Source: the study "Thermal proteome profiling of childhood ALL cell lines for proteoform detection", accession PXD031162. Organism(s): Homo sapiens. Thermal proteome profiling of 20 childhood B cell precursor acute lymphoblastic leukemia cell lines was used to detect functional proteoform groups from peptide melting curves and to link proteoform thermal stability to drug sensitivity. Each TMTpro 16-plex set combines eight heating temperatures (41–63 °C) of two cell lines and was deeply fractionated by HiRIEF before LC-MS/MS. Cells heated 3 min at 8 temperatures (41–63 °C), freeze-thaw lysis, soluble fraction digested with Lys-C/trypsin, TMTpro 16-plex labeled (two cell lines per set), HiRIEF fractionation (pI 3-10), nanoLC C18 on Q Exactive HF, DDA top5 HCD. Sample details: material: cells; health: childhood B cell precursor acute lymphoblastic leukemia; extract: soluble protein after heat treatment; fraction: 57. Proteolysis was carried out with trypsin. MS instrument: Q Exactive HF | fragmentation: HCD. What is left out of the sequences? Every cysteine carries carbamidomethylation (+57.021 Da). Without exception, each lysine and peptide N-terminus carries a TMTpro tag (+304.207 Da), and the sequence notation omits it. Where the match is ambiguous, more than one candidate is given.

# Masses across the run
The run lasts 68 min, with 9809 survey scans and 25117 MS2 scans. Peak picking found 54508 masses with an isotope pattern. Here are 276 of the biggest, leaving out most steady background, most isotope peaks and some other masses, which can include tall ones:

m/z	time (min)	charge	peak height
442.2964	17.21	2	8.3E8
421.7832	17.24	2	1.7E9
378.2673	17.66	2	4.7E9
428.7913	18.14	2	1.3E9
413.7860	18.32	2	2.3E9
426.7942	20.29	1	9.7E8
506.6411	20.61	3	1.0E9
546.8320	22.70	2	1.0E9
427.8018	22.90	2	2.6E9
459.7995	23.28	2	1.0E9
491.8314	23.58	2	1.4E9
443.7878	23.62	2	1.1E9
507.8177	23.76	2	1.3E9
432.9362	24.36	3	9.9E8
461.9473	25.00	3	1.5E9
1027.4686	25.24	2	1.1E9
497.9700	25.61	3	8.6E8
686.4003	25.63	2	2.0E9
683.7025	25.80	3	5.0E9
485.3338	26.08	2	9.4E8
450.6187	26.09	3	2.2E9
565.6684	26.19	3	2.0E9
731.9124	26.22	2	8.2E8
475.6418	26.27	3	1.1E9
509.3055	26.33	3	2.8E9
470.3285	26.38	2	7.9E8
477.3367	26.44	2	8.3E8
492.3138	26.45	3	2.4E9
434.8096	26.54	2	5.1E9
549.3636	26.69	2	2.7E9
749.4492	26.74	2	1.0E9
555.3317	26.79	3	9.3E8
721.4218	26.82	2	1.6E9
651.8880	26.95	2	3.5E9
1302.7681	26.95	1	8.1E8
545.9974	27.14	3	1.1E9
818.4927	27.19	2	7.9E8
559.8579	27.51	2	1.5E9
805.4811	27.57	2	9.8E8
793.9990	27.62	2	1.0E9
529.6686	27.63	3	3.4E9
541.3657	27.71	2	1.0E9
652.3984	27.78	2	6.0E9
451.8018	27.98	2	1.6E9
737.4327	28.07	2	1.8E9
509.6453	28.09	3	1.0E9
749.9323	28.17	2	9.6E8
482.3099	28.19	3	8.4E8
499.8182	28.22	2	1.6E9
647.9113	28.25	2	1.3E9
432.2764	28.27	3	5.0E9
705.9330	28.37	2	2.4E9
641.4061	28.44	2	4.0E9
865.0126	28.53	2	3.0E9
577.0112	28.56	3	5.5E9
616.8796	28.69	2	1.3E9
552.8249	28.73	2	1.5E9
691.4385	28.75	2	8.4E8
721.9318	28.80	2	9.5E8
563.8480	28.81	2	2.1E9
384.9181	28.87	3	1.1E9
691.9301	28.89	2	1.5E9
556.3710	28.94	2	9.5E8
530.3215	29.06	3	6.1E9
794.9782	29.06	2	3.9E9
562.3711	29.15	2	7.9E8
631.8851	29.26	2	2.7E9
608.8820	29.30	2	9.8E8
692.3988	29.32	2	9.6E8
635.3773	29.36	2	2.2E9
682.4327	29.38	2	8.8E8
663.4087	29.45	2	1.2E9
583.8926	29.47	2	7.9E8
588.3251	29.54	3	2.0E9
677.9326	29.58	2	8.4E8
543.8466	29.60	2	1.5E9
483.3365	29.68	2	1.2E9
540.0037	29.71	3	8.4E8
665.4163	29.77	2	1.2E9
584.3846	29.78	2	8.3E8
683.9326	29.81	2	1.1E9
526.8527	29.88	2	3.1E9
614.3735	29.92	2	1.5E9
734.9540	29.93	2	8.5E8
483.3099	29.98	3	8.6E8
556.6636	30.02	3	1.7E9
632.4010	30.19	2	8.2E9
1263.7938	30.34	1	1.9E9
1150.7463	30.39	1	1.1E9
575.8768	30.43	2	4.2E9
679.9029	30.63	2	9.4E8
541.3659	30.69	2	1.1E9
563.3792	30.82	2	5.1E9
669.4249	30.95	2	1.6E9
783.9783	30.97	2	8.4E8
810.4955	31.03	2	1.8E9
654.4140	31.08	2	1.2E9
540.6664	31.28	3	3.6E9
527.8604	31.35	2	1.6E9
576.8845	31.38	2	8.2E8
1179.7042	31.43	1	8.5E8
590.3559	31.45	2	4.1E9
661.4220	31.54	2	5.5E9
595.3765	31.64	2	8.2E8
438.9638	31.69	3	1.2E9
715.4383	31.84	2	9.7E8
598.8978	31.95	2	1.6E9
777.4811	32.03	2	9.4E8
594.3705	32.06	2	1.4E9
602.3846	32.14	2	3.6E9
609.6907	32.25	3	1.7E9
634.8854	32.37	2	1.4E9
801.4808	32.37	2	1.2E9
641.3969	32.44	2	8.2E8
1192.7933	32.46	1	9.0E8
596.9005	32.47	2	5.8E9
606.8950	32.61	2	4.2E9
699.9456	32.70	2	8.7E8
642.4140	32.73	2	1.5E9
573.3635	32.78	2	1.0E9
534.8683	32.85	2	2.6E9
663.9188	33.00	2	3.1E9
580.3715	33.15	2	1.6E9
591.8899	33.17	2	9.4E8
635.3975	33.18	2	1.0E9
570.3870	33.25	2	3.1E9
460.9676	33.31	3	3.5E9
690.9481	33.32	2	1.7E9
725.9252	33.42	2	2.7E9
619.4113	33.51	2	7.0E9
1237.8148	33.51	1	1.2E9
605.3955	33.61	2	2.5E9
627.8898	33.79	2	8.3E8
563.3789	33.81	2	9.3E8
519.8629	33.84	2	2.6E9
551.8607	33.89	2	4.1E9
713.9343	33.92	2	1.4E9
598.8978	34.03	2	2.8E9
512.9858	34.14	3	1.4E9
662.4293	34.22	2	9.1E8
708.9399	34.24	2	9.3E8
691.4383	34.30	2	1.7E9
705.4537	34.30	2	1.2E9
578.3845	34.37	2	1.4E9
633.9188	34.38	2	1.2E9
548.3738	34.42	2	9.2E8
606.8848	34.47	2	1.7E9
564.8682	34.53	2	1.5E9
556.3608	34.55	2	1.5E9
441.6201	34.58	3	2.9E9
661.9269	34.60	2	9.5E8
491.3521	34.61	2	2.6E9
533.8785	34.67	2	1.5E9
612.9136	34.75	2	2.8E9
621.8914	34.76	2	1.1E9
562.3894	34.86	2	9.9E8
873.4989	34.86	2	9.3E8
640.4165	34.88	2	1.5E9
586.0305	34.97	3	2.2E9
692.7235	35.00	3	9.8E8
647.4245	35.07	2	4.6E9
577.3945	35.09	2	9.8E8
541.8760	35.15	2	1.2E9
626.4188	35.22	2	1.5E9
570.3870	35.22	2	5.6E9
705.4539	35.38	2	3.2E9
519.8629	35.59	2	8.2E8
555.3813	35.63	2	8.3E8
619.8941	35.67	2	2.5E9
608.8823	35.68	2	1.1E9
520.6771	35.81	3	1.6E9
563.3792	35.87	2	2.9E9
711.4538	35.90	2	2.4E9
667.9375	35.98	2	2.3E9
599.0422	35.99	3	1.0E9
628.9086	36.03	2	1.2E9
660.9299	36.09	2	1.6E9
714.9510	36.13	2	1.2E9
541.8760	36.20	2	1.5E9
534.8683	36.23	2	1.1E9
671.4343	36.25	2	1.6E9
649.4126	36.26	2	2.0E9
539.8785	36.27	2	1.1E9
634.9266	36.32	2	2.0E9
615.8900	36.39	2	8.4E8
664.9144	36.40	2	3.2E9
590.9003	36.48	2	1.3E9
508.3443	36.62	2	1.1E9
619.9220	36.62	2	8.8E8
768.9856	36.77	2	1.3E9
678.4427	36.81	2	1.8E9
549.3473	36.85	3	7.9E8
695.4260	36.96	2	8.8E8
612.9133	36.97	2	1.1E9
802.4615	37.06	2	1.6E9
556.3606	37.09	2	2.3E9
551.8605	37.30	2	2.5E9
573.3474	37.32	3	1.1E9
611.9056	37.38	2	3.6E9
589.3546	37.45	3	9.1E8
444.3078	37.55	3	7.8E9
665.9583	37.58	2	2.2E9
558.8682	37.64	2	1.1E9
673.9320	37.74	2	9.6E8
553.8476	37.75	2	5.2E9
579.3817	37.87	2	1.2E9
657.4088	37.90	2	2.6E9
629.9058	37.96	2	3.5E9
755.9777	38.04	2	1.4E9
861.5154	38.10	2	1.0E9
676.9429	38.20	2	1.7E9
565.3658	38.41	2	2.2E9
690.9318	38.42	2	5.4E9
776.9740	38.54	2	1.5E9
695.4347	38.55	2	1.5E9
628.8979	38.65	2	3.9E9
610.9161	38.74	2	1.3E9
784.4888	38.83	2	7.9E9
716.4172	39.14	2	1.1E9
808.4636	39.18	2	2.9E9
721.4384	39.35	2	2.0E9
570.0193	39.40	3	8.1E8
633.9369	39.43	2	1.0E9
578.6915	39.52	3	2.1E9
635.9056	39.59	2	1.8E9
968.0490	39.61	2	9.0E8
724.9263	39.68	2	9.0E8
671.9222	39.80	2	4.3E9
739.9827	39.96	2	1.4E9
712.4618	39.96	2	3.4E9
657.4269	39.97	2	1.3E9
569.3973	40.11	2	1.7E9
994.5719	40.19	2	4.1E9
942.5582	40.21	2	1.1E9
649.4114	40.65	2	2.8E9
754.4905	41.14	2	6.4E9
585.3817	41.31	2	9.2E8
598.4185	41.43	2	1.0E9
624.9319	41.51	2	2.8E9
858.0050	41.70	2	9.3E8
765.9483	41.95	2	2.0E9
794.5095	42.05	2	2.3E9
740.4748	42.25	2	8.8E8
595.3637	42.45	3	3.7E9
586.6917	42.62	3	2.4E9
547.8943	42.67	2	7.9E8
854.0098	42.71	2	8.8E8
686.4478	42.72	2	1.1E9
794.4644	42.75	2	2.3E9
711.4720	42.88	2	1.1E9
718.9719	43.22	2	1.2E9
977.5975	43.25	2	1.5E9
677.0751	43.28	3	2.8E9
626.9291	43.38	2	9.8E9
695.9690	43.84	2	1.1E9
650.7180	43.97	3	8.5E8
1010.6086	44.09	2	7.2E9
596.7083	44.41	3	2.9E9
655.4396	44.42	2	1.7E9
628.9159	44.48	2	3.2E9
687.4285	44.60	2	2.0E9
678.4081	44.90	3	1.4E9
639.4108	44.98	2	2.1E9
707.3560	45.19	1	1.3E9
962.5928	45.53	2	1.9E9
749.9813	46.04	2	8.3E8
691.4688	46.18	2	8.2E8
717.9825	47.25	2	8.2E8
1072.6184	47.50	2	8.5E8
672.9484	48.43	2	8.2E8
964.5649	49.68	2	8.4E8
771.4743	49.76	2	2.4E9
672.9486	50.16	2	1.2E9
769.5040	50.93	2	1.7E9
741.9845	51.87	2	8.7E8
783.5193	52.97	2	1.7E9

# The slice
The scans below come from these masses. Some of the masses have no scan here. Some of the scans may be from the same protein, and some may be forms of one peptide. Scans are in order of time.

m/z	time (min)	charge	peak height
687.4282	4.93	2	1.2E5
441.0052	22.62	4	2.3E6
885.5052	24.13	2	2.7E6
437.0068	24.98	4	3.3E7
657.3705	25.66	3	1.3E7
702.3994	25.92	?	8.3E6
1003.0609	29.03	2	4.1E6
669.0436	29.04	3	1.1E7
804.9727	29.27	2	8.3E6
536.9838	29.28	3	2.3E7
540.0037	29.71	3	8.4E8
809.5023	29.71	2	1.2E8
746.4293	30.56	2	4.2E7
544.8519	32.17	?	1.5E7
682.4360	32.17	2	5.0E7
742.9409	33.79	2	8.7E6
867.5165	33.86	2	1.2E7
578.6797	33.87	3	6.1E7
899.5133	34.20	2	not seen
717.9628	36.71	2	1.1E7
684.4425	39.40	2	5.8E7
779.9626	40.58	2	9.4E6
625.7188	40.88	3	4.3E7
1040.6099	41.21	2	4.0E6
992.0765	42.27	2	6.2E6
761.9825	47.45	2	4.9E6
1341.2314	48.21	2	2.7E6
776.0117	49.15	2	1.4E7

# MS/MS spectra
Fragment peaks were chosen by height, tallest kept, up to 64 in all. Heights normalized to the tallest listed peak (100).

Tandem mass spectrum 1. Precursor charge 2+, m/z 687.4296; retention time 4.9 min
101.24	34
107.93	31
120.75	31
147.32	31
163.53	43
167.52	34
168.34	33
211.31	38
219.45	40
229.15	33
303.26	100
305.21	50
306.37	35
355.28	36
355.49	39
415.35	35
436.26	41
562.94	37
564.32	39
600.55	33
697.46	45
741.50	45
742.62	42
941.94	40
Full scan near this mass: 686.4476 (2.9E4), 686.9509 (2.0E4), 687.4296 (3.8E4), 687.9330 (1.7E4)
Candidate: no reliable match

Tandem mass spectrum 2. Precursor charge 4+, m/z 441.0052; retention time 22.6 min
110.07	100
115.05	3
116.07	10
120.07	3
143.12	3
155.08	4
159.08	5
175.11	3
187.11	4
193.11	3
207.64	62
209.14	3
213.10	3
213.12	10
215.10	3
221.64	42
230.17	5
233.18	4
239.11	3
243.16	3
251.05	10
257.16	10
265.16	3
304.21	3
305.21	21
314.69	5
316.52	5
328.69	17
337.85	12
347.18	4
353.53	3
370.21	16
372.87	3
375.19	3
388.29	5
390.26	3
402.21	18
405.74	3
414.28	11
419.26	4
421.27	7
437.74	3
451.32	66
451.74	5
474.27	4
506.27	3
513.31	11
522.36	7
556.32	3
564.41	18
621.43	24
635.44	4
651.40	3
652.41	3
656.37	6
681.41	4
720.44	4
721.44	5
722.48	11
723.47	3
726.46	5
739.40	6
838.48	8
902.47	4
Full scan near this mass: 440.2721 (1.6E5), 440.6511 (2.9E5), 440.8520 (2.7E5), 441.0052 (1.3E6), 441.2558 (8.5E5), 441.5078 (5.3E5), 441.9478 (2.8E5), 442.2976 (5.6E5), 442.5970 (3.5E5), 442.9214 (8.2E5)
Candidate: HAE(+14.02)M(+15.99)VHTGLK
Match confidence: 90%
Competing matches: none close
Protein: Adenylyl cyclase-associated protein 1 (CAP1, Q01518)
Peak annotations: 110.07 is H immonium | 159.08 is internal-TG | 187.11 is internal-AE(+14.02)-28 | 215.10 is internal-AE(+14.02) | 221.64 is b1^2 | 239.11 is internal-HT | 257.16 is b2^2 | 305.21 is intact tag | 328.69 is b3^2 | 347.18 is b6^3 | 402.21 is b4^2 | 414.28 is a1 | 421.27 is y5-18^2 | 451.32 is y1 | 451.74 is b5^2 | 513.31 is b2 | 564.41 is y2 | 621.43 is y3 | 656.37 is b3 | 722.48 is y4 | 739.40 is b4-64 | 838.48 is b5-64 | 902.47 is b5

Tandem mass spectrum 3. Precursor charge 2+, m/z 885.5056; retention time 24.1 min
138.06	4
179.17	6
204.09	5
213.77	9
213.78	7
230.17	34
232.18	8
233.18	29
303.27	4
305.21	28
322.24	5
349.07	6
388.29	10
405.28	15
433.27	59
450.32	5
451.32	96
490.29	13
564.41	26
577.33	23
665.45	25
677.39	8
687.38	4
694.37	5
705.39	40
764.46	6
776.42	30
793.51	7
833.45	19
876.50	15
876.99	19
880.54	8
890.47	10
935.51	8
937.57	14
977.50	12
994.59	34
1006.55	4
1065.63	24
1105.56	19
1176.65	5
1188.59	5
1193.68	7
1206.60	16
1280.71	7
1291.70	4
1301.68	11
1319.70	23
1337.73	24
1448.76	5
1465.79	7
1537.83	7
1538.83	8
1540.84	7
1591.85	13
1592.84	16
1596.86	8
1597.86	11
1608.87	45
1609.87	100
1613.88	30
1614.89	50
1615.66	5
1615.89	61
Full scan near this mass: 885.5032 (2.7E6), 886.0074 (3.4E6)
Candidate: QGSQAGGSQTLK
Match confidence: 99%
Competing matches: none close
Protein: Septin-6 (SEPTIN6, Q14141)
Peak annotations: 305.21 is intact tag | 405.28 is a1 | 433.27 is b1 | 451.32 is y1 | 490.29 is b2 | 564.41 is y2 | 577.33 is b3 | 665.45 is y3 | 677.39 is a4 | 687.38 is b4-18 | 705.39 is b4 | 776.42 is b5 | 793.51 is y4 | 833.45 is b6 | 876.50 is p-18^2 | 876.99 is p-17^2 | 880.54 is y5 | 890.47 is b7 | 937.57 is y6 | 977.50 is b8 | 994.59 is y7 | 1065.63 is y8 | 1105.56 is b9 | 1176.65 is y9-17 | 1188.59 is b10-18 | 1193.68 is y9 | 1206.60 is b10 | 1280.71 is y10 | 1291.70 is a11 | 1301.68 is b11-18 | 1319.70 is b11 | 1337.73 is y11

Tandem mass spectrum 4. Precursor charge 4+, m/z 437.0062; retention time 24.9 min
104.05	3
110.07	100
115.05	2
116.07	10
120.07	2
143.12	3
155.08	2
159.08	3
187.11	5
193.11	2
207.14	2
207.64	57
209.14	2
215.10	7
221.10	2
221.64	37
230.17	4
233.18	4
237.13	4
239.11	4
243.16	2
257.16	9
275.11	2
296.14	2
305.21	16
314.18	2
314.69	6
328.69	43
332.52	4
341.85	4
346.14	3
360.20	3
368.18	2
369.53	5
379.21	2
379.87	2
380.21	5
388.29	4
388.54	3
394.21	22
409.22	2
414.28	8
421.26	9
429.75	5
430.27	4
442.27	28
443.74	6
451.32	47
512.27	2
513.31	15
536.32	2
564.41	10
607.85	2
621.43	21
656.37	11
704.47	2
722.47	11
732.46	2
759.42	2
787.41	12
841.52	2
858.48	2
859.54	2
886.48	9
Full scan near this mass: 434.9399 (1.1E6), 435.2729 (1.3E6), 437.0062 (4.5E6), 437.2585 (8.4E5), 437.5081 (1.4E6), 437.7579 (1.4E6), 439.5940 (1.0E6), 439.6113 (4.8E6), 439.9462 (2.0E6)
Against scan 2, the neutral mass is about 16.00 Da lighter. Recurring here: scan 2's b2, b2^2, b3, b3^2, y1, y2, y3 and y4. Moved by the same mass, divided by the ion's charge: scan 2's b4^2 to 394.21, b5 to 886.48, b5^2 to 443.74, b6^3 to 341.85.
Candidate: HAE(+14.02)MVHTGLK
Match confidence: 90%
Competing matches: none close
Protein: Adenylyl cyclase-associated protein 1 (CAP1, Q01518)
Peak annotations: 104.05 is M immonium | 110.07 is H immonium | 159.08 is internal-TG | 187.11 is internal-AE(+14.02)-28 | 209.14 is internal-VH-28 | 215.10 is internal-AE(+14.02) | 221.10 is internal-HT-18 | 221.64 is b1^2 | 237.13 is internal-VH | 239.11 is internal-HT | 257.16 is b2^2 | 275.11 is internal-E(+14.02)M | 296.14 is internal-HTG | 305.21 is intact tag | 328.69 is b3^2 | 341.85 is b6^3 | 346.14 is internal-AE(+14.02)M | 368.18 is internal-MVH | 394.21 is b4^2 | 409.22 is internal-HTGL | 414.28 is a1 | 421.26 is y5-18^2 | 430.27 is y5^2 | 442.27 is b1 | 443.74 is b5^2 | 451.32 is y1 | 512.27 is b6^2 | 513.31 is b2 | 536.32 is y7-18^2 | 564.41 is y2 | 607.85 is y8-18^2 | 621.43 is y3 | 656.37 is b3 | 704.47 is y4-18 | 722.47 is y4 | 759.42 is a4 | 787.41 is b4 | 841.52 is y5-18 | 858.48 is a5 | 886.48 is b5

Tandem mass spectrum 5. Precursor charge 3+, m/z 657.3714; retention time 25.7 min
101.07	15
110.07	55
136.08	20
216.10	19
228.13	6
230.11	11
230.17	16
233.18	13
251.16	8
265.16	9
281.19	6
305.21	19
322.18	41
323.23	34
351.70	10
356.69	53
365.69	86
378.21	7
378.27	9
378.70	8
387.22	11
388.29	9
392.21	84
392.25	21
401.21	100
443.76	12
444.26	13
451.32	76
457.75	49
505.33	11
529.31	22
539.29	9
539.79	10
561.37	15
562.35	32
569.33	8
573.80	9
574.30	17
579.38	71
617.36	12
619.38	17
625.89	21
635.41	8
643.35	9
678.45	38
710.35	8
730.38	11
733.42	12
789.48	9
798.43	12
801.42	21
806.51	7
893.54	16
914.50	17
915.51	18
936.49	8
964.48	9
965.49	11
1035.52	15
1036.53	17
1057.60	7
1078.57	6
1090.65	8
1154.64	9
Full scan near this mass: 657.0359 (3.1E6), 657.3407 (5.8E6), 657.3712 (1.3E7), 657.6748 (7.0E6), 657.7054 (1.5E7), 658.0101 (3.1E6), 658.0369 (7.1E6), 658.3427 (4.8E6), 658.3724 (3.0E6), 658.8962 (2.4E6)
Candidate: SHNSALYSQVQK
Match confidence: 99%
Competing matches: none close
Protein: Docking protein 1 (DOK1, Q99704)
Peak annotations: 101.07 is Q immonium | 110.07 is H immonium | 136.08 is Y immonium | 216.10 is internal-SQ | 228.13 is internal-QV | 265.16 is b2^2 | 305.21 is intact tag | 322.18 is b3^2 | 356.69 is b4-18^2 | 365.69 is b4^2 | 392.21 is b5-18^2 | 392.25 is b1 | 401.21 is b5^2 | 451.32 is y1 | 457.75 is b6^2 | 529.31 is b2 | 539.29 is b7^2 | 539.79 is b7^2 isotope | 561.37 is y2-18 | 562.35 is y2-17 | 573.80 is b8-18^2 | 579.38 is y2 | 643.35 is b3 | 678.45 is y3 | 730.38 is b4 | 789.48 is y4-17 | 801.42 is b5 | 806.51 is y4 | 893.54 is y5 | 914.50 is b6 | 915.51 is b6 isotope

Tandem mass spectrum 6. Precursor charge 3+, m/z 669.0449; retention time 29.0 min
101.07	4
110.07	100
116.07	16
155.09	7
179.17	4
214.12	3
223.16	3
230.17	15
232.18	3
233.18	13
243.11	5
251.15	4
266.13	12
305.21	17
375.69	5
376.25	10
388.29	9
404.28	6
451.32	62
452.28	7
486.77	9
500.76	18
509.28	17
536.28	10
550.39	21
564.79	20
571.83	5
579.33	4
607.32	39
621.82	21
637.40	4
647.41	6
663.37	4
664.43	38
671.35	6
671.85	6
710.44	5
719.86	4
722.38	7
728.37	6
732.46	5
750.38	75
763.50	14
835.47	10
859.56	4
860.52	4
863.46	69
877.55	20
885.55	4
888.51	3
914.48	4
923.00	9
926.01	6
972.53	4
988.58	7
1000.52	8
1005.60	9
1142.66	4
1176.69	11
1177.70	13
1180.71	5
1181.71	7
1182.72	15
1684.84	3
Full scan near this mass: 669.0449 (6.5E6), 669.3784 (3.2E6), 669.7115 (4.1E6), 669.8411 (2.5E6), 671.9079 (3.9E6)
Candidate: ACAE(+14.02)LHQNVNVK
Match confidence: 90%
Competing matches: none close
Protein: Vacuolar protein sorting-associated protein 35 (VPS35, Q96QK1)
Peak annotations: 101.07 is Q immonium | 110.07 is H immonium | 214.12 is internal-NV | 223.16 is internal-LH-28 | 243.11 is internal-QN | 251.15 is internal-LH | 266.13 is internal-HQ | 305.21 is intact tag | 376.25 is b1 | 451.32 is y1 | 500.76 is b6^2 | 536.28 is b2 | 550.39 is y2 | 564.79 is b7^2 | 571.83 is y7^2 | 579.33 is a3 | 607.32 is b3 | 621.82 is b8^2 | 647.41 is y3-17 | 663.37 is p-17^3 | 664.43 is y3 | 671.35 is b9^2 | 671.85 is b9^2 isotope | 719.86 is b10-17^2 | 722.38 is a4 | 728.37 is b10^2 | 750.38 is b4 | 763.50 is y4 | 835.47 is a5 | 860.52 is y5-17 | 863.46 is b5 | 877.55 is y5 | 972.53 is a6 | 988.58 is y6-17 | 1000.52 is b6 | 1005.60 is y6 | 1142.66 is y7

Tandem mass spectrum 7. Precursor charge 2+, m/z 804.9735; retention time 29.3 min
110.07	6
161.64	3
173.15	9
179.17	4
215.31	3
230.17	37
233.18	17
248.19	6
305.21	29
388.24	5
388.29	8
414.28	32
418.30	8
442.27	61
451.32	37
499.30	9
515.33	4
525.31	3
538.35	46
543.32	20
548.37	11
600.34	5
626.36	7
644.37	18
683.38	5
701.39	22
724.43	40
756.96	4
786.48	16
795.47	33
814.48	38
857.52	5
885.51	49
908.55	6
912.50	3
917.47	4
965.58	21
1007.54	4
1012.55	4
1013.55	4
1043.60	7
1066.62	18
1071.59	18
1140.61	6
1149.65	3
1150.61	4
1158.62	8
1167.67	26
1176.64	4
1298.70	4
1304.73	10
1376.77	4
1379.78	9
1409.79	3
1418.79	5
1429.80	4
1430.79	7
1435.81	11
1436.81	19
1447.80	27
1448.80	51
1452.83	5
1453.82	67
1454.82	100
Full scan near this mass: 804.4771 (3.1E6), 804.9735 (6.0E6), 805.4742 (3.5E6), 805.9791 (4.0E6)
Candidate: HTTGLAWSK
Match confidence: 99%
Competing matches: none close
Protein: Adenylyl cyclase-associated protein 1 (CAP1, Q01518)
Peak annotations: 110.07 is H immonium | 305.21 is intact tag | 414.28 is a1 | 442.27 is b1 | 451.32 is y1 | 515.33 is a2 | 525.31 is b2-18 | 538.35 is y2 | 543.32 is b2 | 626.36 is b3-18 | 644.37 is b3 | 683.38 is b4-18 | 701.39 is b4 | 724.43 is y3 | 786.48 is a5 | 795.47 is y4 | 814.48 is b5 | 857.52 is a6 | 885.51 is b6 | 908.55 is y5 | 965.58 is y6 | 1043.60 is a7 | 1066.62 is y7 | 1071.59 is b7 | 1140.61 is b8-18 | 1158.62 is b8 | 1167.67 is y8

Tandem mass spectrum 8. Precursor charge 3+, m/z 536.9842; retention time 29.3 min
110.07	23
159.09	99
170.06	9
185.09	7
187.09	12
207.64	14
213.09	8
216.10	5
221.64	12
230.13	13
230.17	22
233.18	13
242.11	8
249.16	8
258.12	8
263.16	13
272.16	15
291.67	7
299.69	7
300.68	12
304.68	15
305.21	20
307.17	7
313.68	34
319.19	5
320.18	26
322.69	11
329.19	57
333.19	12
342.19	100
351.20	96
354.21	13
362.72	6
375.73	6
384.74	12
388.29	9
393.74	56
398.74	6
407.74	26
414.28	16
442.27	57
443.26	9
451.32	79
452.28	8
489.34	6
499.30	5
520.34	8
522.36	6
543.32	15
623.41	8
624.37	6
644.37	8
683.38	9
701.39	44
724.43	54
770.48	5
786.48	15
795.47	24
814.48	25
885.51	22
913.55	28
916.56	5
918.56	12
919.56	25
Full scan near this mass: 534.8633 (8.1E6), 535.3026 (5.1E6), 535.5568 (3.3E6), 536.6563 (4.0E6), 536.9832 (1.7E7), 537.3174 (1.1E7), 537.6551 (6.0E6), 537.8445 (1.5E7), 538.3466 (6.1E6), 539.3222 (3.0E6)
The same neutral mass as scan 7, in a different charge state and at about the same time. Recurring here: scan 7's b2, b3, b4, b5, b6, y1, y3 and y4.
Candidate: HTTGLAWSK
Match confidence: 99%
Competing matches: none close
Protein: Adenylyl cyclase-associated protein 1 (CAP1, Q01518)
Peak annotations: 110.07 is H immonium | 159.09 is W immonium | 221.64 is b1^2 | 230.13 is internal-AW-28 | 258.12 is internal-AW | 263.16 is b2-18^2 | 272.16 is b2^2 | 305.21 is intact tag | 313.68 is b3-18^2 | 322.69 is b3^2 | 342.19 is b4-18^2 | 351.20 is b4^2 | 354.21 is y3-17^2 | 362.72 is y3^2 | 398.74 is b5-18^2 | 407.74 is b5^2 | 414.28 is a1 | 442.27 is b1 | 443.26 is b6^2 | 451.32 is y1 | 520.34 is y2-18 | 543.32 is b2 | 644.37 is b3 | 683.38 is b4-18 | 701.39 is b4 | 724.43 is y3 | 786.48 is a5 | 795.47 is y4 | 814.48 is b5 | 885.51 is b6

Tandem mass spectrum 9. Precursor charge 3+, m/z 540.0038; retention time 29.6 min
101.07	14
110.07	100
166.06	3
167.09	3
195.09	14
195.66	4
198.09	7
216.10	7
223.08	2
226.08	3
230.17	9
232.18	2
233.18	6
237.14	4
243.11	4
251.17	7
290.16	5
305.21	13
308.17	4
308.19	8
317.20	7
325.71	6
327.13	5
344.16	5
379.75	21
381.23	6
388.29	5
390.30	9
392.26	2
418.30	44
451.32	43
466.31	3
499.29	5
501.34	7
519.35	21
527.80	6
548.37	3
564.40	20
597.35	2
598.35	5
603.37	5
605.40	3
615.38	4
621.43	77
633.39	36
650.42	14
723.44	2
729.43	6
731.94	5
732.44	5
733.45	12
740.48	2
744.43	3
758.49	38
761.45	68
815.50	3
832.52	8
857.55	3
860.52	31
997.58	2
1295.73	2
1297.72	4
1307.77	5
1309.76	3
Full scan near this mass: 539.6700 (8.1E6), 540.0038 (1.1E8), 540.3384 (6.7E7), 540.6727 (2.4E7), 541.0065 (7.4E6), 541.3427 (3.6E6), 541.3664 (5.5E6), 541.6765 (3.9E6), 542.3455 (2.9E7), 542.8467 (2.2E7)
Candidate: ITNQVHGLK
Match confidence: 99%
Competing matches: none close
Protein: 26S proteasome non-ATPase regulatory subunit 7 (PSMD7, P51665)
Peak annotations: 101.07 is Q immonium | 110.07 is H immonium | 167.09 is internal-HG-28 | 195.09 is internal-HG | 198.09 is internal-TN-18 | 216.10 is internal-TN | 237.14 is internal-VH | 243.11 is internal-NQ | 305.21 is intact tag | 308.17 is internal-HGL | 344.16 is internal-TNQ | 379.75 is y4^2 | 390.30 is a1 | 418.30 is b1 | 451.32 is y1 | 499.29 is b6^2 | 501.34 is b2-18 | 519.35 is b2 | 527.80 is b7^2 | 564.40 is y2 | 605.40 is a3 | 615.38 is b3-18 | 621.43 is y3 | 633.39 is b3 | 733.45 is a4 | 740.48 is y4-18 | 744.43 is b4-17 | 758.49 is y4 | 761.45 is b4 | 832.52 is a5 | 857.55 is y5 | 860.52 is b5 | 997.58 is b6

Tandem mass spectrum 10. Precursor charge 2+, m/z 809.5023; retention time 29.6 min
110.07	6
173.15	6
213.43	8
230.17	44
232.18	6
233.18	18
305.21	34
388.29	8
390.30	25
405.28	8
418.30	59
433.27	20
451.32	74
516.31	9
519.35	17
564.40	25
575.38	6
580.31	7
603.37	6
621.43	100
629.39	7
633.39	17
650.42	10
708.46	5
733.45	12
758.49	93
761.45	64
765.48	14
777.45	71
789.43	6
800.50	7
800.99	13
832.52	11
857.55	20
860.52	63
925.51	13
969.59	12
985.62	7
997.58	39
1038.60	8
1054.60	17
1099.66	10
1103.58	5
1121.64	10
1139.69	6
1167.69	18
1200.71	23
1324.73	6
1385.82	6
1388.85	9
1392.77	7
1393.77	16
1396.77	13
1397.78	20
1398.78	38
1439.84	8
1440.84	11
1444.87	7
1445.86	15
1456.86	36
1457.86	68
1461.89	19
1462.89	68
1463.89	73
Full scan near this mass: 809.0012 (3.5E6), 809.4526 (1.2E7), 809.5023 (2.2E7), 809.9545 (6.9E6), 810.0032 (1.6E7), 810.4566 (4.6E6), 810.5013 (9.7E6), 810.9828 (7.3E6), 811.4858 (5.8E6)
Same neutral mass as scan 9, at another charge and at about the same time. Recurring here: that scan's b4, b5, b6, y1, y2, y3, y4 and y5.
Candidate: ITNQVHGLK
Match confidence: 99%
Competing matches: none close
Protein: 26S proteasome non-ATPase regulatory subunit 7 (PSMD7, P51665)
Peak annotations: 110.07 is H immonium | 305.21 is intact tag | 390.30 is a1 | 418.30 is b1 | 451.32 is y1 | 519.35 is b2 | 564.40 is y2 | 621.43 is y3 | 633.39 is b3 | 733.45 is a4 | 758.49 is y4 | 761.45 is b4 | 800.50 is p-18^2 | 800.99 is p-17^2 | 832.52 is a5 | 857.55 is y5 | 860.52 is b5 | 969.59 is a6 | 985.62 is y6 | 997.58 is b6 | 1054.60 is b7 | 1099.66 is y7 | 1139.69 is a8 | 1167.69 is b8 | 1200.71 is y8

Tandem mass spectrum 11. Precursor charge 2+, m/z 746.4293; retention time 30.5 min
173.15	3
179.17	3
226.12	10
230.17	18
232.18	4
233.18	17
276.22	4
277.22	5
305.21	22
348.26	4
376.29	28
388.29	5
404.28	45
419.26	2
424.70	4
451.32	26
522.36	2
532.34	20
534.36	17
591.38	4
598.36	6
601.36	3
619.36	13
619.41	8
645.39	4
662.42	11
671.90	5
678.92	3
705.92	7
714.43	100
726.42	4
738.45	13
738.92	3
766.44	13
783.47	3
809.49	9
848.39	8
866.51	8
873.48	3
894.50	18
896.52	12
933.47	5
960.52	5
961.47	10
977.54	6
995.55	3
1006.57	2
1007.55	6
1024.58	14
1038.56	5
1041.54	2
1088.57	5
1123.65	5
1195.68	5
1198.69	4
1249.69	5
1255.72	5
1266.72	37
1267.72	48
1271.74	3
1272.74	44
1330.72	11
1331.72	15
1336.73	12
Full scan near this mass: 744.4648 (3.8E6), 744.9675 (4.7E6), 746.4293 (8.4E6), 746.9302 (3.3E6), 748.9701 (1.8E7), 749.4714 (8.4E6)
Candidate: VQSFQM(+15.99)K
Match confidence: 99%
Competing matches: none close
Protein: Vacuolar protein sorting-associated protein 35 (VPS35, Q96QK1)
Peak annotations: 305.21 is intact tag | 376.29 is a1 | 404.28 is b1 | 451.32 is y1 | 532.34 is b2 | 534.36 is y2-64 | 591.38 is a3 | 598.36 is y2 | 601.36 is b3-18 | 662.42 is y3-64 | 714.43 is p-64^2 | 726.42 is y3 | 738.45 is a4 | 766.44 is b4 | 809.49 is y4-64 | 866.51 is a5 | 873.48 is y4 | 894.50 is b5 | 896.52 is y5-64 | 960.52 is y5 | 977.54 is b6-64 | 1024.58 is y6-64 | 1041.54 is b6 | 1088.57 is y6

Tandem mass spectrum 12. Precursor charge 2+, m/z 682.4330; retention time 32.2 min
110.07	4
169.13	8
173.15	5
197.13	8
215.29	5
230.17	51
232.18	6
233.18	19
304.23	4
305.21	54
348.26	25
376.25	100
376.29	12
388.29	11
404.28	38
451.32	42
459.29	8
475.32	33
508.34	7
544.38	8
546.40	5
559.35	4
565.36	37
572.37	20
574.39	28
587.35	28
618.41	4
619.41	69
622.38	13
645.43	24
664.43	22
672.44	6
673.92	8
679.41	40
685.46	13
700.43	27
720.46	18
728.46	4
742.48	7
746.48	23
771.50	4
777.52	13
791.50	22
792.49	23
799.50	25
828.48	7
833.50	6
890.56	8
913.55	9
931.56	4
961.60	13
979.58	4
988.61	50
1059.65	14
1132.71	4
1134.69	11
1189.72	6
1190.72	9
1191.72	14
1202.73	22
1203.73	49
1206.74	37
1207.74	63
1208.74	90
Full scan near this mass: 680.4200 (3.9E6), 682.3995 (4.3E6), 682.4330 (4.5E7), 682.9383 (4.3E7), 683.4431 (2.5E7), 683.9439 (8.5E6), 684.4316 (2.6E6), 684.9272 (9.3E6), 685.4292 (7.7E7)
Candidate: APVIGGGGK
Match confidence: 99%
Competing matches: none close
Protein: Centrosomal protein of 76 kDa (CEP76, Q8TAP6)
Peak annotations: 305.21 is intact tag | 348.26 is a1 | 376.25 is b1 | 451.32 is y1 | 508.34 is y2 | 544.38 is a3 | 565.36 is y3 | 572.37 is b3 | 622.38 is y4 | 673.92 is p-17^2 | 679.41 is y5 | 685.46 is b4 | 742.48 is b5 | 771.50 is a6 | 792.49 is y6 | 799.50 is b6 | 913.55 is b8 | 988.61 is y8

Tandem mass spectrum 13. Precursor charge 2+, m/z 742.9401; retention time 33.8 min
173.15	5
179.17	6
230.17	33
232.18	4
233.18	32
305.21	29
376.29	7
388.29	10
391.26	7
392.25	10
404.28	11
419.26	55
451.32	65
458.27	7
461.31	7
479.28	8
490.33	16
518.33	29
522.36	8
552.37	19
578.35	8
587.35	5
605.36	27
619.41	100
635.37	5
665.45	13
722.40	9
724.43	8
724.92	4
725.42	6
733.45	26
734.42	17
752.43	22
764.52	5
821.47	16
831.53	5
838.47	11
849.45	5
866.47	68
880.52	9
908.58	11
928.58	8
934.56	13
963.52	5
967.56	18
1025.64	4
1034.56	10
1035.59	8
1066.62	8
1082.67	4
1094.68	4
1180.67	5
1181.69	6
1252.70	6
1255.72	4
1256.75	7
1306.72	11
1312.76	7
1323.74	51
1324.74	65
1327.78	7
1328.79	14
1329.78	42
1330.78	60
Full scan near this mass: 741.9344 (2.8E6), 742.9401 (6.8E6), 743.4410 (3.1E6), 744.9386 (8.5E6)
Candidate: NVSFNPAK
Match confidence: 99%
Competing matches: none close
Protein: Mediator of RNA polymerase II transcription subunit 12 (MED12, Q93074)
Peak annotations: 305.21 is intact tag | 391.26 is a1 | 419.26 is b1 | 451.32 is y1 | 490.33 is a2 | 518.33 is b2 | 522.36 is y2 | 587.35 is b3-18 | 605.36 is b3 | 619.41 is y3 | 724.43 is a4 | 733.45 is y4 | 734.42 is p-17^2 | 752.43 is b4 | 838.47 is a5 | 849.45 is b5-17 | 866.47 is b5 | 880.52 is y5 | 963.52 is b6 | 967.56 is y6 | 1034.56 is b7 | 1066.62 is y7

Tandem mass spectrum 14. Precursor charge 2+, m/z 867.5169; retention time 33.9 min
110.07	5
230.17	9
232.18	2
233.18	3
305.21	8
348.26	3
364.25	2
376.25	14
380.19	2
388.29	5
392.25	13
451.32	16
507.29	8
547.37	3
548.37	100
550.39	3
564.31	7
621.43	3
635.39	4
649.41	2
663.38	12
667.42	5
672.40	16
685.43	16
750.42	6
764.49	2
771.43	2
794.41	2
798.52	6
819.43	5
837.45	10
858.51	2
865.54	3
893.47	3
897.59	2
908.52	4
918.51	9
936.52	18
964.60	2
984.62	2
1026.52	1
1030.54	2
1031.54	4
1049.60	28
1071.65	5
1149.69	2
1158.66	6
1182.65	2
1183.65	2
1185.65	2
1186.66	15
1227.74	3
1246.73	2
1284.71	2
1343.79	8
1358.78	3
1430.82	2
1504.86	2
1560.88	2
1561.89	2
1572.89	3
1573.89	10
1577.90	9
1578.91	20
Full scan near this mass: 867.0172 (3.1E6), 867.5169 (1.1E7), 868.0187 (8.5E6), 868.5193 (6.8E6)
Candidate: AMGVSSVIHPK
Match confidence: 99%
Competing matches: none close
Protein: Oxygen-dependent coproporphyrinogen-III oxidase, mitochondrial (CPOX, P36551)
Peak annotations: 110.07 is H immonium | 305.21 is intact tag | 348.26 is a1 | 376.25 is b1 | 451.32 is y1 | 507.29 is b2 | 548.37 is y2 | 564.31 is b3 | 635.39 is a4 | 663.38 is b4 | 667.42 is y3-18 | 685.43 is y3 | 750.42 is b5 | 798.52 is y4 | 819.43 is b6-18 | 837.45 is b6 | 858.51 is p-18^2 | 897.59 is y5 | 908.52 is a7 | 918.51 is b7-18 | 936.52 is b7 | 984.62 is y6 | 1049.60 is b8 | 1071.65 is y7 | 1158.66 is a9 | 1186.66 is b9 | 1227.74 is y9 | 1358.78 is y10

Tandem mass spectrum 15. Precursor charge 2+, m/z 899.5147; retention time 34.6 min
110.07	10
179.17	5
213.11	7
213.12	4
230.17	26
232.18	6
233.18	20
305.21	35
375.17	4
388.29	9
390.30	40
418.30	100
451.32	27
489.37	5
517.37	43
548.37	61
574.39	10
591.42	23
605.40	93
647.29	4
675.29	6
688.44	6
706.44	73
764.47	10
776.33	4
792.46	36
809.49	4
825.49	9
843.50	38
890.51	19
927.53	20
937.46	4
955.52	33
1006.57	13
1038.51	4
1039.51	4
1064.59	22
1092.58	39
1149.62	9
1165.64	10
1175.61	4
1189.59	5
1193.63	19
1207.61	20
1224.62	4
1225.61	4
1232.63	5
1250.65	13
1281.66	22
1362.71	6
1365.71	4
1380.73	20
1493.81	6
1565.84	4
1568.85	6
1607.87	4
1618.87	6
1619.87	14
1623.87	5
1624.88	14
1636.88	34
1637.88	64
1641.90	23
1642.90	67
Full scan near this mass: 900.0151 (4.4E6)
Candidate: IVGW(+31.99)YHTGPK
Match confidence: 90%
Competing matches: none close
Protein: 26S proteasome non-ATPase regulatory subunit 7 (PSMD7, P51665)
Peak annotations: 110.07 is H immonium | 305.21 is intact tag | 375.17 is internal-VGW(+31.99) | 390.30 is a1 | 418.30 is b1 | 451.32 is y1 | 489.37 is a2 | 517.37 is b2 | 548.37 is y2 | 574.39 is b3 | 605.40 is y3 | 706.44 is y4 | 764.47 is a4 | 792.46 is b4 | 825.49 is y5-18 | 843.50 is y5 | 890.51 is p-18^2 | 927.53 is a5 | 955.52 is b5 | 1006.57 is y6 | 1064.59 is a6 | 1092.58 is b6 | 1165.64 is a7 | 1175.61 is b7-18 | 1193.63 is b7 | 1207.61 is y7-17 | 1232.63 is b8-18 | 1250.65 is b8 | 1281.66 is y8 | 1362.71 is y9-18 | 1380.73 is y9

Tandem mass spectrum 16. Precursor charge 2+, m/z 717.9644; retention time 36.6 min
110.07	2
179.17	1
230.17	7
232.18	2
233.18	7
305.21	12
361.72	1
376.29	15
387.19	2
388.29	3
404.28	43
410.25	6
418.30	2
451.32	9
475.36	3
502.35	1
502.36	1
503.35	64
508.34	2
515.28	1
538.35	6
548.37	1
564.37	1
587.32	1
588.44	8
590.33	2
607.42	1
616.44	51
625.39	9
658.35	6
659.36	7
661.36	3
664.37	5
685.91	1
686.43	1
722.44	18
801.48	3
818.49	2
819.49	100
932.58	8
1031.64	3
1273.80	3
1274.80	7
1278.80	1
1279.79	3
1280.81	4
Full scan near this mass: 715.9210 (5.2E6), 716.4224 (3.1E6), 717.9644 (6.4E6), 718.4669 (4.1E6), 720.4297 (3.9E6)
Candidate: VVIPPSSK
Match confidence: 99%
Competing matches: none close
Protein: Myocyte-specific enhancer factor 2A (MEF2A, Q02078)
Peak annotations: 305.21 is intact tag | 361.72 is y4^2 | 376.29 is a1 | 404.28 is b1 | 410.25 is y5^2 | 451.32 is y1 | 475.36 is a2 | 503.35 is b2 | 538.35 is y2 | 588.44 is a3 | 616.44 is b3 | 625.39 is y3 | 722.44 is y4 | 801.48 is y5-18 | 819.49 is y5 | 932.58 is y6 | 1031.64 is y7

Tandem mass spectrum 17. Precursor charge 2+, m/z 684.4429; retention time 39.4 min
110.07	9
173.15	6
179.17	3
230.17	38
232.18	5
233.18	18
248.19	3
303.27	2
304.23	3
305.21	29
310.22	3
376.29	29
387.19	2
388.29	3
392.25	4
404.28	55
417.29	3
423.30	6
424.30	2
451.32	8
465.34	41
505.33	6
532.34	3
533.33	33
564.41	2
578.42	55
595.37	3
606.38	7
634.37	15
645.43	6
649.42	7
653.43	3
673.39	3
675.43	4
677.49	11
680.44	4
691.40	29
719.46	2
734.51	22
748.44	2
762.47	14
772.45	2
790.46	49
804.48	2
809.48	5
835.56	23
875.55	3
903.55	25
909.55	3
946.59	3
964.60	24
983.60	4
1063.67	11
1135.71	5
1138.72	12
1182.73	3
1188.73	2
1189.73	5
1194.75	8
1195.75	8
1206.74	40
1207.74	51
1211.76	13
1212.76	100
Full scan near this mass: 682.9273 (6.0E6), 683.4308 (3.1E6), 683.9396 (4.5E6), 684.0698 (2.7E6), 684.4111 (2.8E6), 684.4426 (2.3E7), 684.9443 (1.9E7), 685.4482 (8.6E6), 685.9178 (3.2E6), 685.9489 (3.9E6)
Candidate: not identified

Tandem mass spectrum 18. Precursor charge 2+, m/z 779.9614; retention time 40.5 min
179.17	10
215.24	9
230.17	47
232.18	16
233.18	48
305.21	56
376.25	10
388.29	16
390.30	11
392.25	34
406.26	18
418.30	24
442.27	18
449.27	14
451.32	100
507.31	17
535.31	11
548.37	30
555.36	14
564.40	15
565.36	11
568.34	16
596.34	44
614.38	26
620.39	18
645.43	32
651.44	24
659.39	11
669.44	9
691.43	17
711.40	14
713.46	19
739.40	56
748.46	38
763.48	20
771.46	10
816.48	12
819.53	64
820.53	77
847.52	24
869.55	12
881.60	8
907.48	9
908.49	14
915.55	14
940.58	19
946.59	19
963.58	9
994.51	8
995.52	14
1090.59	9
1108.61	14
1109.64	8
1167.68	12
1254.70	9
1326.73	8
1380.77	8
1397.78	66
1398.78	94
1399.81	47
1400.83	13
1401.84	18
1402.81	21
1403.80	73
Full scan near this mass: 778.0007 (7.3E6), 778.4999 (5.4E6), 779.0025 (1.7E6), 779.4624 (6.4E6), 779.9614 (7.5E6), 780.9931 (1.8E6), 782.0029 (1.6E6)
Candidate: no confident match

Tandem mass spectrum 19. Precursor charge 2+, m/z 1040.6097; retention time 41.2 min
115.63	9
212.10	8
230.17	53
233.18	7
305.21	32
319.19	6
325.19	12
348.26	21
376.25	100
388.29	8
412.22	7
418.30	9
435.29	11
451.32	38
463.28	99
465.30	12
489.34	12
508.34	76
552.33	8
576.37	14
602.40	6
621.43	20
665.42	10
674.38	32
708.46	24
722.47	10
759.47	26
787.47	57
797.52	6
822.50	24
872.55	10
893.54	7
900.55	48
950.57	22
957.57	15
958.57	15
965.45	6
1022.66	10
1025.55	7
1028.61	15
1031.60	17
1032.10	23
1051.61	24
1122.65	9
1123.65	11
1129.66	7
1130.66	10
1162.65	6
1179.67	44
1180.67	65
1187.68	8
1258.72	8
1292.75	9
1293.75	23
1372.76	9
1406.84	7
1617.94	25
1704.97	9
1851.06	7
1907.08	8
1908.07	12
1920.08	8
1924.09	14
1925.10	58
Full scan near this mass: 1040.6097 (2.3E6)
Candidate: ASPNLIGATGANSLGK selected as M+1
Match confidence: 99%
Competing matches: none close
Protein: Myocyte-specific enhancer factor 2A (MEF2A, Q02078)
Peak annotations: 212.10 is internal-PN | 305.21 is intact tag | 325.19 is internal-PNL | 348.26 is a1 | 376.25 is b1 | 412.22 is internal-SPNL | 435.29 is a2 | 451.32 is y1 | 463.28 is b2 | 508.34 is y2 | 621.43 is y3 | 674.38 is b4 | 708.46 is y4 | 759.47 is a5 | 787.47 is b5 | 822.50 is y5 | 872.55 is a6 | 893.54 is y6 | 900.55 is b6 | 950.57 is y7 | 957.57 is b7 | 958.57 is b7 isotope | 1028.61 is b8 | 1031.60 is p-17^2 | 1032.10 is p-17^2 isotope | 1051.61 is y8 | 1122.65 is y9 | 1123.65 is y9 isotope | 1129.66 is b9 | 1130.66 is b9 isotope | 1162.65 is y10-17 | 1179.67 is y10 | 1180.67 is y10 isotope | 1292.75 is y11 | 1293.75 is y11 isotope

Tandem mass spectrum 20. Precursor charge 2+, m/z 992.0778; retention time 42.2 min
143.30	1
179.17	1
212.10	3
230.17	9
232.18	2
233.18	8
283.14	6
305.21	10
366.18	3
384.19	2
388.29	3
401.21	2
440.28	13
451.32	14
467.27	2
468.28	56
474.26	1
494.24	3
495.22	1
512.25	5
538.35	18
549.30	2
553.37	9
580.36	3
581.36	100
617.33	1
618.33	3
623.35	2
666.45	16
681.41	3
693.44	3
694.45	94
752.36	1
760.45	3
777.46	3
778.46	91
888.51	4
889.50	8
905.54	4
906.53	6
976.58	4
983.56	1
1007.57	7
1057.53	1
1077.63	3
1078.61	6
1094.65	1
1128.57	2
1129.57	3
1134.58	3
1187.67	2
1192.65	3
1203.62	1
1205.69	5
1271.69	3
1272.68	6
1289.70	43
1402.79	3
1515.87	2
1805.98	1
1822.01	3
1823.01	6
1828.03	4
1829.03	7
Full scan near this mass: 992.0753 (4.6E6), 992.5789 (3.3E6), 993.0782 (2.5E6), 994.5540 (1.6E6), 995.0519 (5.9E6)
Candidate: YLIPNATQPE(+14.02)SK
Match confidence: 90%
Competing matches: none close
Protein: 14-3-3 protein beta/alpha (YWHAB, P31946)
Peak annotations: 212.10 is internal-PN | 283.14 is internal-PNA | 305.21 is intact tag | 384.19 is internal-PNAT | 440.28 is a1 | 451.32 is y1 | 468.28 is b1 | 512.25 is internal-PNATQ | 538.35 is y2 | 553.37 is a2 | 581.36 is b2 | 666.45 is a3 | 681.41 is y3 | 694.45 is b3 | 760.45 is y4-18 | 778.46 is y4 | 888.51 is b5-17 | 889.50 is y5-17 | 905.54 is b5 | 906.53 is y5 | 976.58 is b6 | 983.56 is p-17^2 | 1007.57 is y6 | 1077.63 is b7 | 1078.61 is y7 | 1187.67 is b8-18 | 1192.65 is y8 | 1205.69 is b8 | 1271.69 is y9-18 | 1272.68 is y9-17 | 1289.70 is y9 | 1402.79 is y10 | 1515.87 is y11

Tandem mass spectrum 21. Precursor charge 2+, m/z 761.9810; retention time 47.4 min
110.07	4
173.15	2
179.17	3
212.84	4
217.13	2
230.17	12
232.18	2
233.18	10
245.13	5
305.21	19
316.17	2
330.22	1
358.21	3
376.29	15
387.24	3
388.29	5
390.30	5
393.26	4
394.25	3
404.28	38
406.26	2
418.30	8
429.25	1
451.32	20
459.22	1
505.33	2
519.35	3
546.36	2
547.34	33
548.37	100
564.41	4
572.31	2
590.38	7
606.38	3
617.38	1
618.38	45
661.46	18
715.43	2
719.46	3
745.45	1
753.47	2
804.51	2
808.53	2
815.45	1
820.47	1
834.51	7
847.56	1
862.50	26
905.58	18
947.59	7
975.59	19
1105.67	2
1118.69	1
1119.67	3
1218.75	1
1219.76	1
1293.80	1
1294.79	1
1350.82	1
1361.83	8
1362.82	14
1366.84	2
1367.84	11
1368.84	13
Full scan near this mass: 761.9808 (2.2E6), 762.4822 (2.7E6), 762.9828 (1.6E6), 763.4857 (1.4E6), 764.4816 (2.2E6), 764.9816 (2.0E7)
Candidate: VE(+14.02)APFIPK
Match confidence: 90%
Competing matches: none close
Protein: cAMP-dependent protein kinase catalytic subunit alpha (PRKACA, P17612) (or a close relative)
Peak annotations: 217.13 is internal-PF-28 | 245.13 is internal-PF | 305.21 is intact tag | 316.17 is internal-APF | 358.21 is internal-PFI | 376.29 is a1 | 404.28 is b1 | 429.25 is internal-APFI | 451.32 is y1 | 459.22 is internal-E(+14.02)APF | 519.35 is a2 | 547.34 is b2 | 548.37 is y2 | 590.38 is a3 | 618.38 is b3 | 661.46 is y3 | 715.43 is b4 | 753.47 is p-17^2 | 808.53 is y4 | 834.51 is a5 | 862.50 is b5 | 905.58 is y5 | 947.59 is a6 | 975.59 is b6 | 1119.67 is y7

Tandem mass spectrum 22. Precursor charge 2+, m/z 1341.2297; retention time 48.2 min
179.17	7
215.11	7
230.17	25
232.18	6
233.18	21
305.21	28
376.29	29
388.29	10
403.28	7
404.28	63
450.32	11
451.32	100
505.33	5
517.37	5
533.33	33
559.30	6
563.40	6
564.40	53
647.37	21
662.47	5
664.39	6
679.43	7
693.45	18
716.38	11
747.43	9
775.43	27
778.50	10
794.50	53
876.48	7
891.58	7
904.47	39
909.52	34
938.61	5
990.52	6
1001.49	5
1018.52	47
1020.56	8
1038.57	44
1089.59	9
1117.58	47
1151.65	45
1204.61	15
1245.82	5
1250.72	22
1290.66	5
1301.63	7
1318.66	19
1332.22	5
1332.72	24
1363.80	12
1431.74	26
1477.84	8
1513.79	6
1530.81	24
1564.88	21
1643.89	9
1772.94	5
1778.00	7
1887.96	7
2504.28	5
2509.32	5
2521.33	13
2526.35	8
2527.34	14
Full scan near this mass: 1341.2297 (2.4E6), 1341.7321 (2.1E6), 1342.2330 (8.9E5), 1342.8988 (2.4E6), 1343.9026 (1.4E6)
Candidate: VENQENVSNLVIEDTELK
Match confidence: 99%
Competing matches: none close
Protein: Adenylyl cyclase-associated protein 1 (CAP1, Q01518)
Peak annotations: 305.21 is intact tag | 376.29 is a1 | 404.28 is b1 | 451.32 is y1 | 505.33 is a2 | 533.33 is b2 | 564.40 is y2 | 647.37 is b3 | 693.45 is y3 | 747.43 is a4 | 775.43 is b4 | 794.50 is y4 | 876.48 is a5 | 904.47 is b5 | 909.52 is y5 | 990.52 is a6 | 1001.49 is b6-17 | 1018.52 is b6 | 1020.56 is y6-18 | 1038.57 is y6 | 1089.59 is a7 | 1117.58 is b7 | 1151.65 is y7 | 1204.61 is b8 | 1250.72 is y8 | 1290.66 is a9 | 1301.63 is b9-17 | 1318.66 is b9 | 1332.22 is p-18^2 | 1332.72 is p-17^2 | 1363.80 is y9 | 1431.74 is b10 | 1477.84 is y10 | 1513.79 is b11-17 | 1530.81 is b11 | 1564.88 is y11 | 1643.89 is b12 | 1772.94 is b13 | 1778.00 is y13 | 1887.96 is b14

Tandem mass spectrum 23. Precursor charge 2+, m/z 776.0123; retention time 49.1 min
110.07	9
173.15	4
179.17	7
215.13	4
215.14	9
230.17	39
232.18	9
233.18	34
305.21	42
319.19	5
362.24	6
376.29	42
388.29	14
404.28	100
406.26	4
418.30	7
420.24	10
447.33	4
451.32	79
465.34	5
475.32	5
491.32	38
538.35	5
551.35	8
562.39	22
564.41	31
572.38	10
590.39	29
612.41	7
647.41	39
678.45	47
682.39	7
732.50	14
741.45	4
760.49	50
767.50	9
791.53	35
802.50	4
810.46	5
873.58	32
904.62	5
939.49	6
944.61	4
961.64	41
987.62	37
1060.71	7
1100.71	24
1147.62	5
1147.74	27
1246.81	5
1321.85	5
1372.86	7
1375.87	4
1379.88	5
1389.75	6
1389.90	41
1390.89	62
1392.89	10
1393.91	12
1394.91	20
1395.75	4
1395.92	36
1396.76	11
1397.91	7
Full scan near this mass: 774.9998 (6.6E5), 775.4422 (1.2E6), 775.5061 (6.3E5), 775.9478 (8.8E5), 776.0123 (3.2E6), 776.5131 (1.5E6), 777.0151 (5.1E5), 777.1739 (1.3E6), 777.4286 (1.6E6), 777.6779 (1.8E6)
Candidate: VSVGILNIK
Match confidence: 99%
Competing matches: none close
Protein: Centrosomal protein of 76 kDa (CEP76, Q8TAP6)
Peak annotations: 305.21 is intact tag | 376.29 is a1 | 404.28 is b1 | 451.32 is y1 | 491.32 is b2 | 562.39 is a3 | 564.41 is y2 | 572.38 is b3-18 | 590.39 is b3 | 647.41 is b4 | 678.45 is y3 | 732.50 is a5 | 760.49 is b5 | 767.50 is p-17^2 | 791.53 is y4 | 873.58 is b6 | 904.62 is y5 | 944.61 is y6-17 | 961.64 is y6 | 987.62 is b7 | 1060.71 is y7 | 1100.71 is b8 | 1147.74 is y8

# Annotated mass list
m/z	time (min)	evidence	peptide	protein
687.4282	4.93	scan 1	unlabelled	-
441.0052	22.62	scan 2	HAE(+14.02)M(+15.99)VHTGLK	CAP1
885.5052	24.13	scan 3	QGSQAGGSQTLK	SEPTIN6
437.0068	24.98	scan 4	HAE(+14.02)MVHTGLK	CAP1
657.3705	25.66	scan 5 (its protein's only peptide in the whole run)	SHNSALYSQVQK	DOK1 (rests on one peptide)
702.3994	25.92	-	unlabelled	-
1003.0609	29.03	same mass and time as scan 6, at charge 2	ACAE(+14.02)LHQNVNVK	VPS35
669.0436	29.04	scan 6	ACAE(+14.02)LHQNVNVK	VPS35
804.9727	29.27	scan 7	HTTGLAWSK	CAP1
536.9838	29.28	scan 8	HTTGLAWSK	CAP1
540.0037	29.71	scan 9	ITNQVHGLK	PSMD7
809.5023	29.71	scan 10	ITNQVHGLK	PSMD7
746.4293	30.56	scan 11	VQSFQM(+15.99)K	VPS35
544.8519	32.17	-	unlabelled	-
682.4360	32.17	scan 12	APVIGGGGK	CEP76
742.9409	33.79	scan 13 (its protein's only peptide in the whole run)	NVSFNPAK	MED12 (rests on one peptide)
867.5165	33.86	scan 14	AMGVSSVIHPK	CPOX
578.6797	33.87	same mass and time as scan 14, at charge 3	AMGVSSVIHPK	CPOX
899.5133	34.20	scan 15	IVGW(+31.99)YHTGPK	PSMD7
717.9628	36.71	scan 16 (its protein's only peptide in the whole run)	VVIPPSSK	MEF2A (rests on one peptide)
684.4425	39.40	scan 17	unlabelled	-
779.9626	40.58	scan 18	unlabelled	-
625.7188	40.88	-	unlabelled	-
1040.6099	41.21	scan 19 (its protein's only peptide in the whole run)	ASPNLIGATGANSLGK selected as M+1	MEF2A (rests on one peptide)
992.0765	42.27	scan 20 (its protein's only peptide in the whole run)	YLIPNATQPE(+14.02)SK	YWHAB (rests on one peptide)
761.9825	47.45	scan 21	VE(+14.02)APFIPK	PRKACA (or a close relative)
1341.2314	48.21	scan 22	VENQENVSNLVIEDTELK	CAP1
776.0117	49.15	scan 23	VSVGILNIK	CEP76

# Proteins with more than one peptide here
- Scans 2, 4, 7, 8 and 22: 3 peptides of Adenylyl cyclase-associated protein 1 (CAP1, Q01518). These scans cover residues 72-81, 201-209 and 331-348 of its 475 residues.
- Scans 6 and 11: 2 peptides of Vacuolar protein sorting-associated protein 35 (VPS35, Q96QK1). These scans cover residues 25-31 and 285-296 of its 796 residues.
- Scans 9, 10 and 15: 2 peptides of 26S proteasome non-ATPase regulatory subunit 7 (PSMD7, P51665). These scans cover residues 91-100 and 191-199 of its 324 residues.
- Scans 12 and 23: 2 peptides of Centrosomal protein of 76 kDa (CEP76, Q8TAP6). These scans cover residues 241-249 and 351-359 of its 659 residues.
- Scans 16 and 19: 2 peptides of Myocyte-specific enhancer factor 2A (MEF2A, Q02078). These scans cover residues 234-249 and 275-282 of its 507 residues.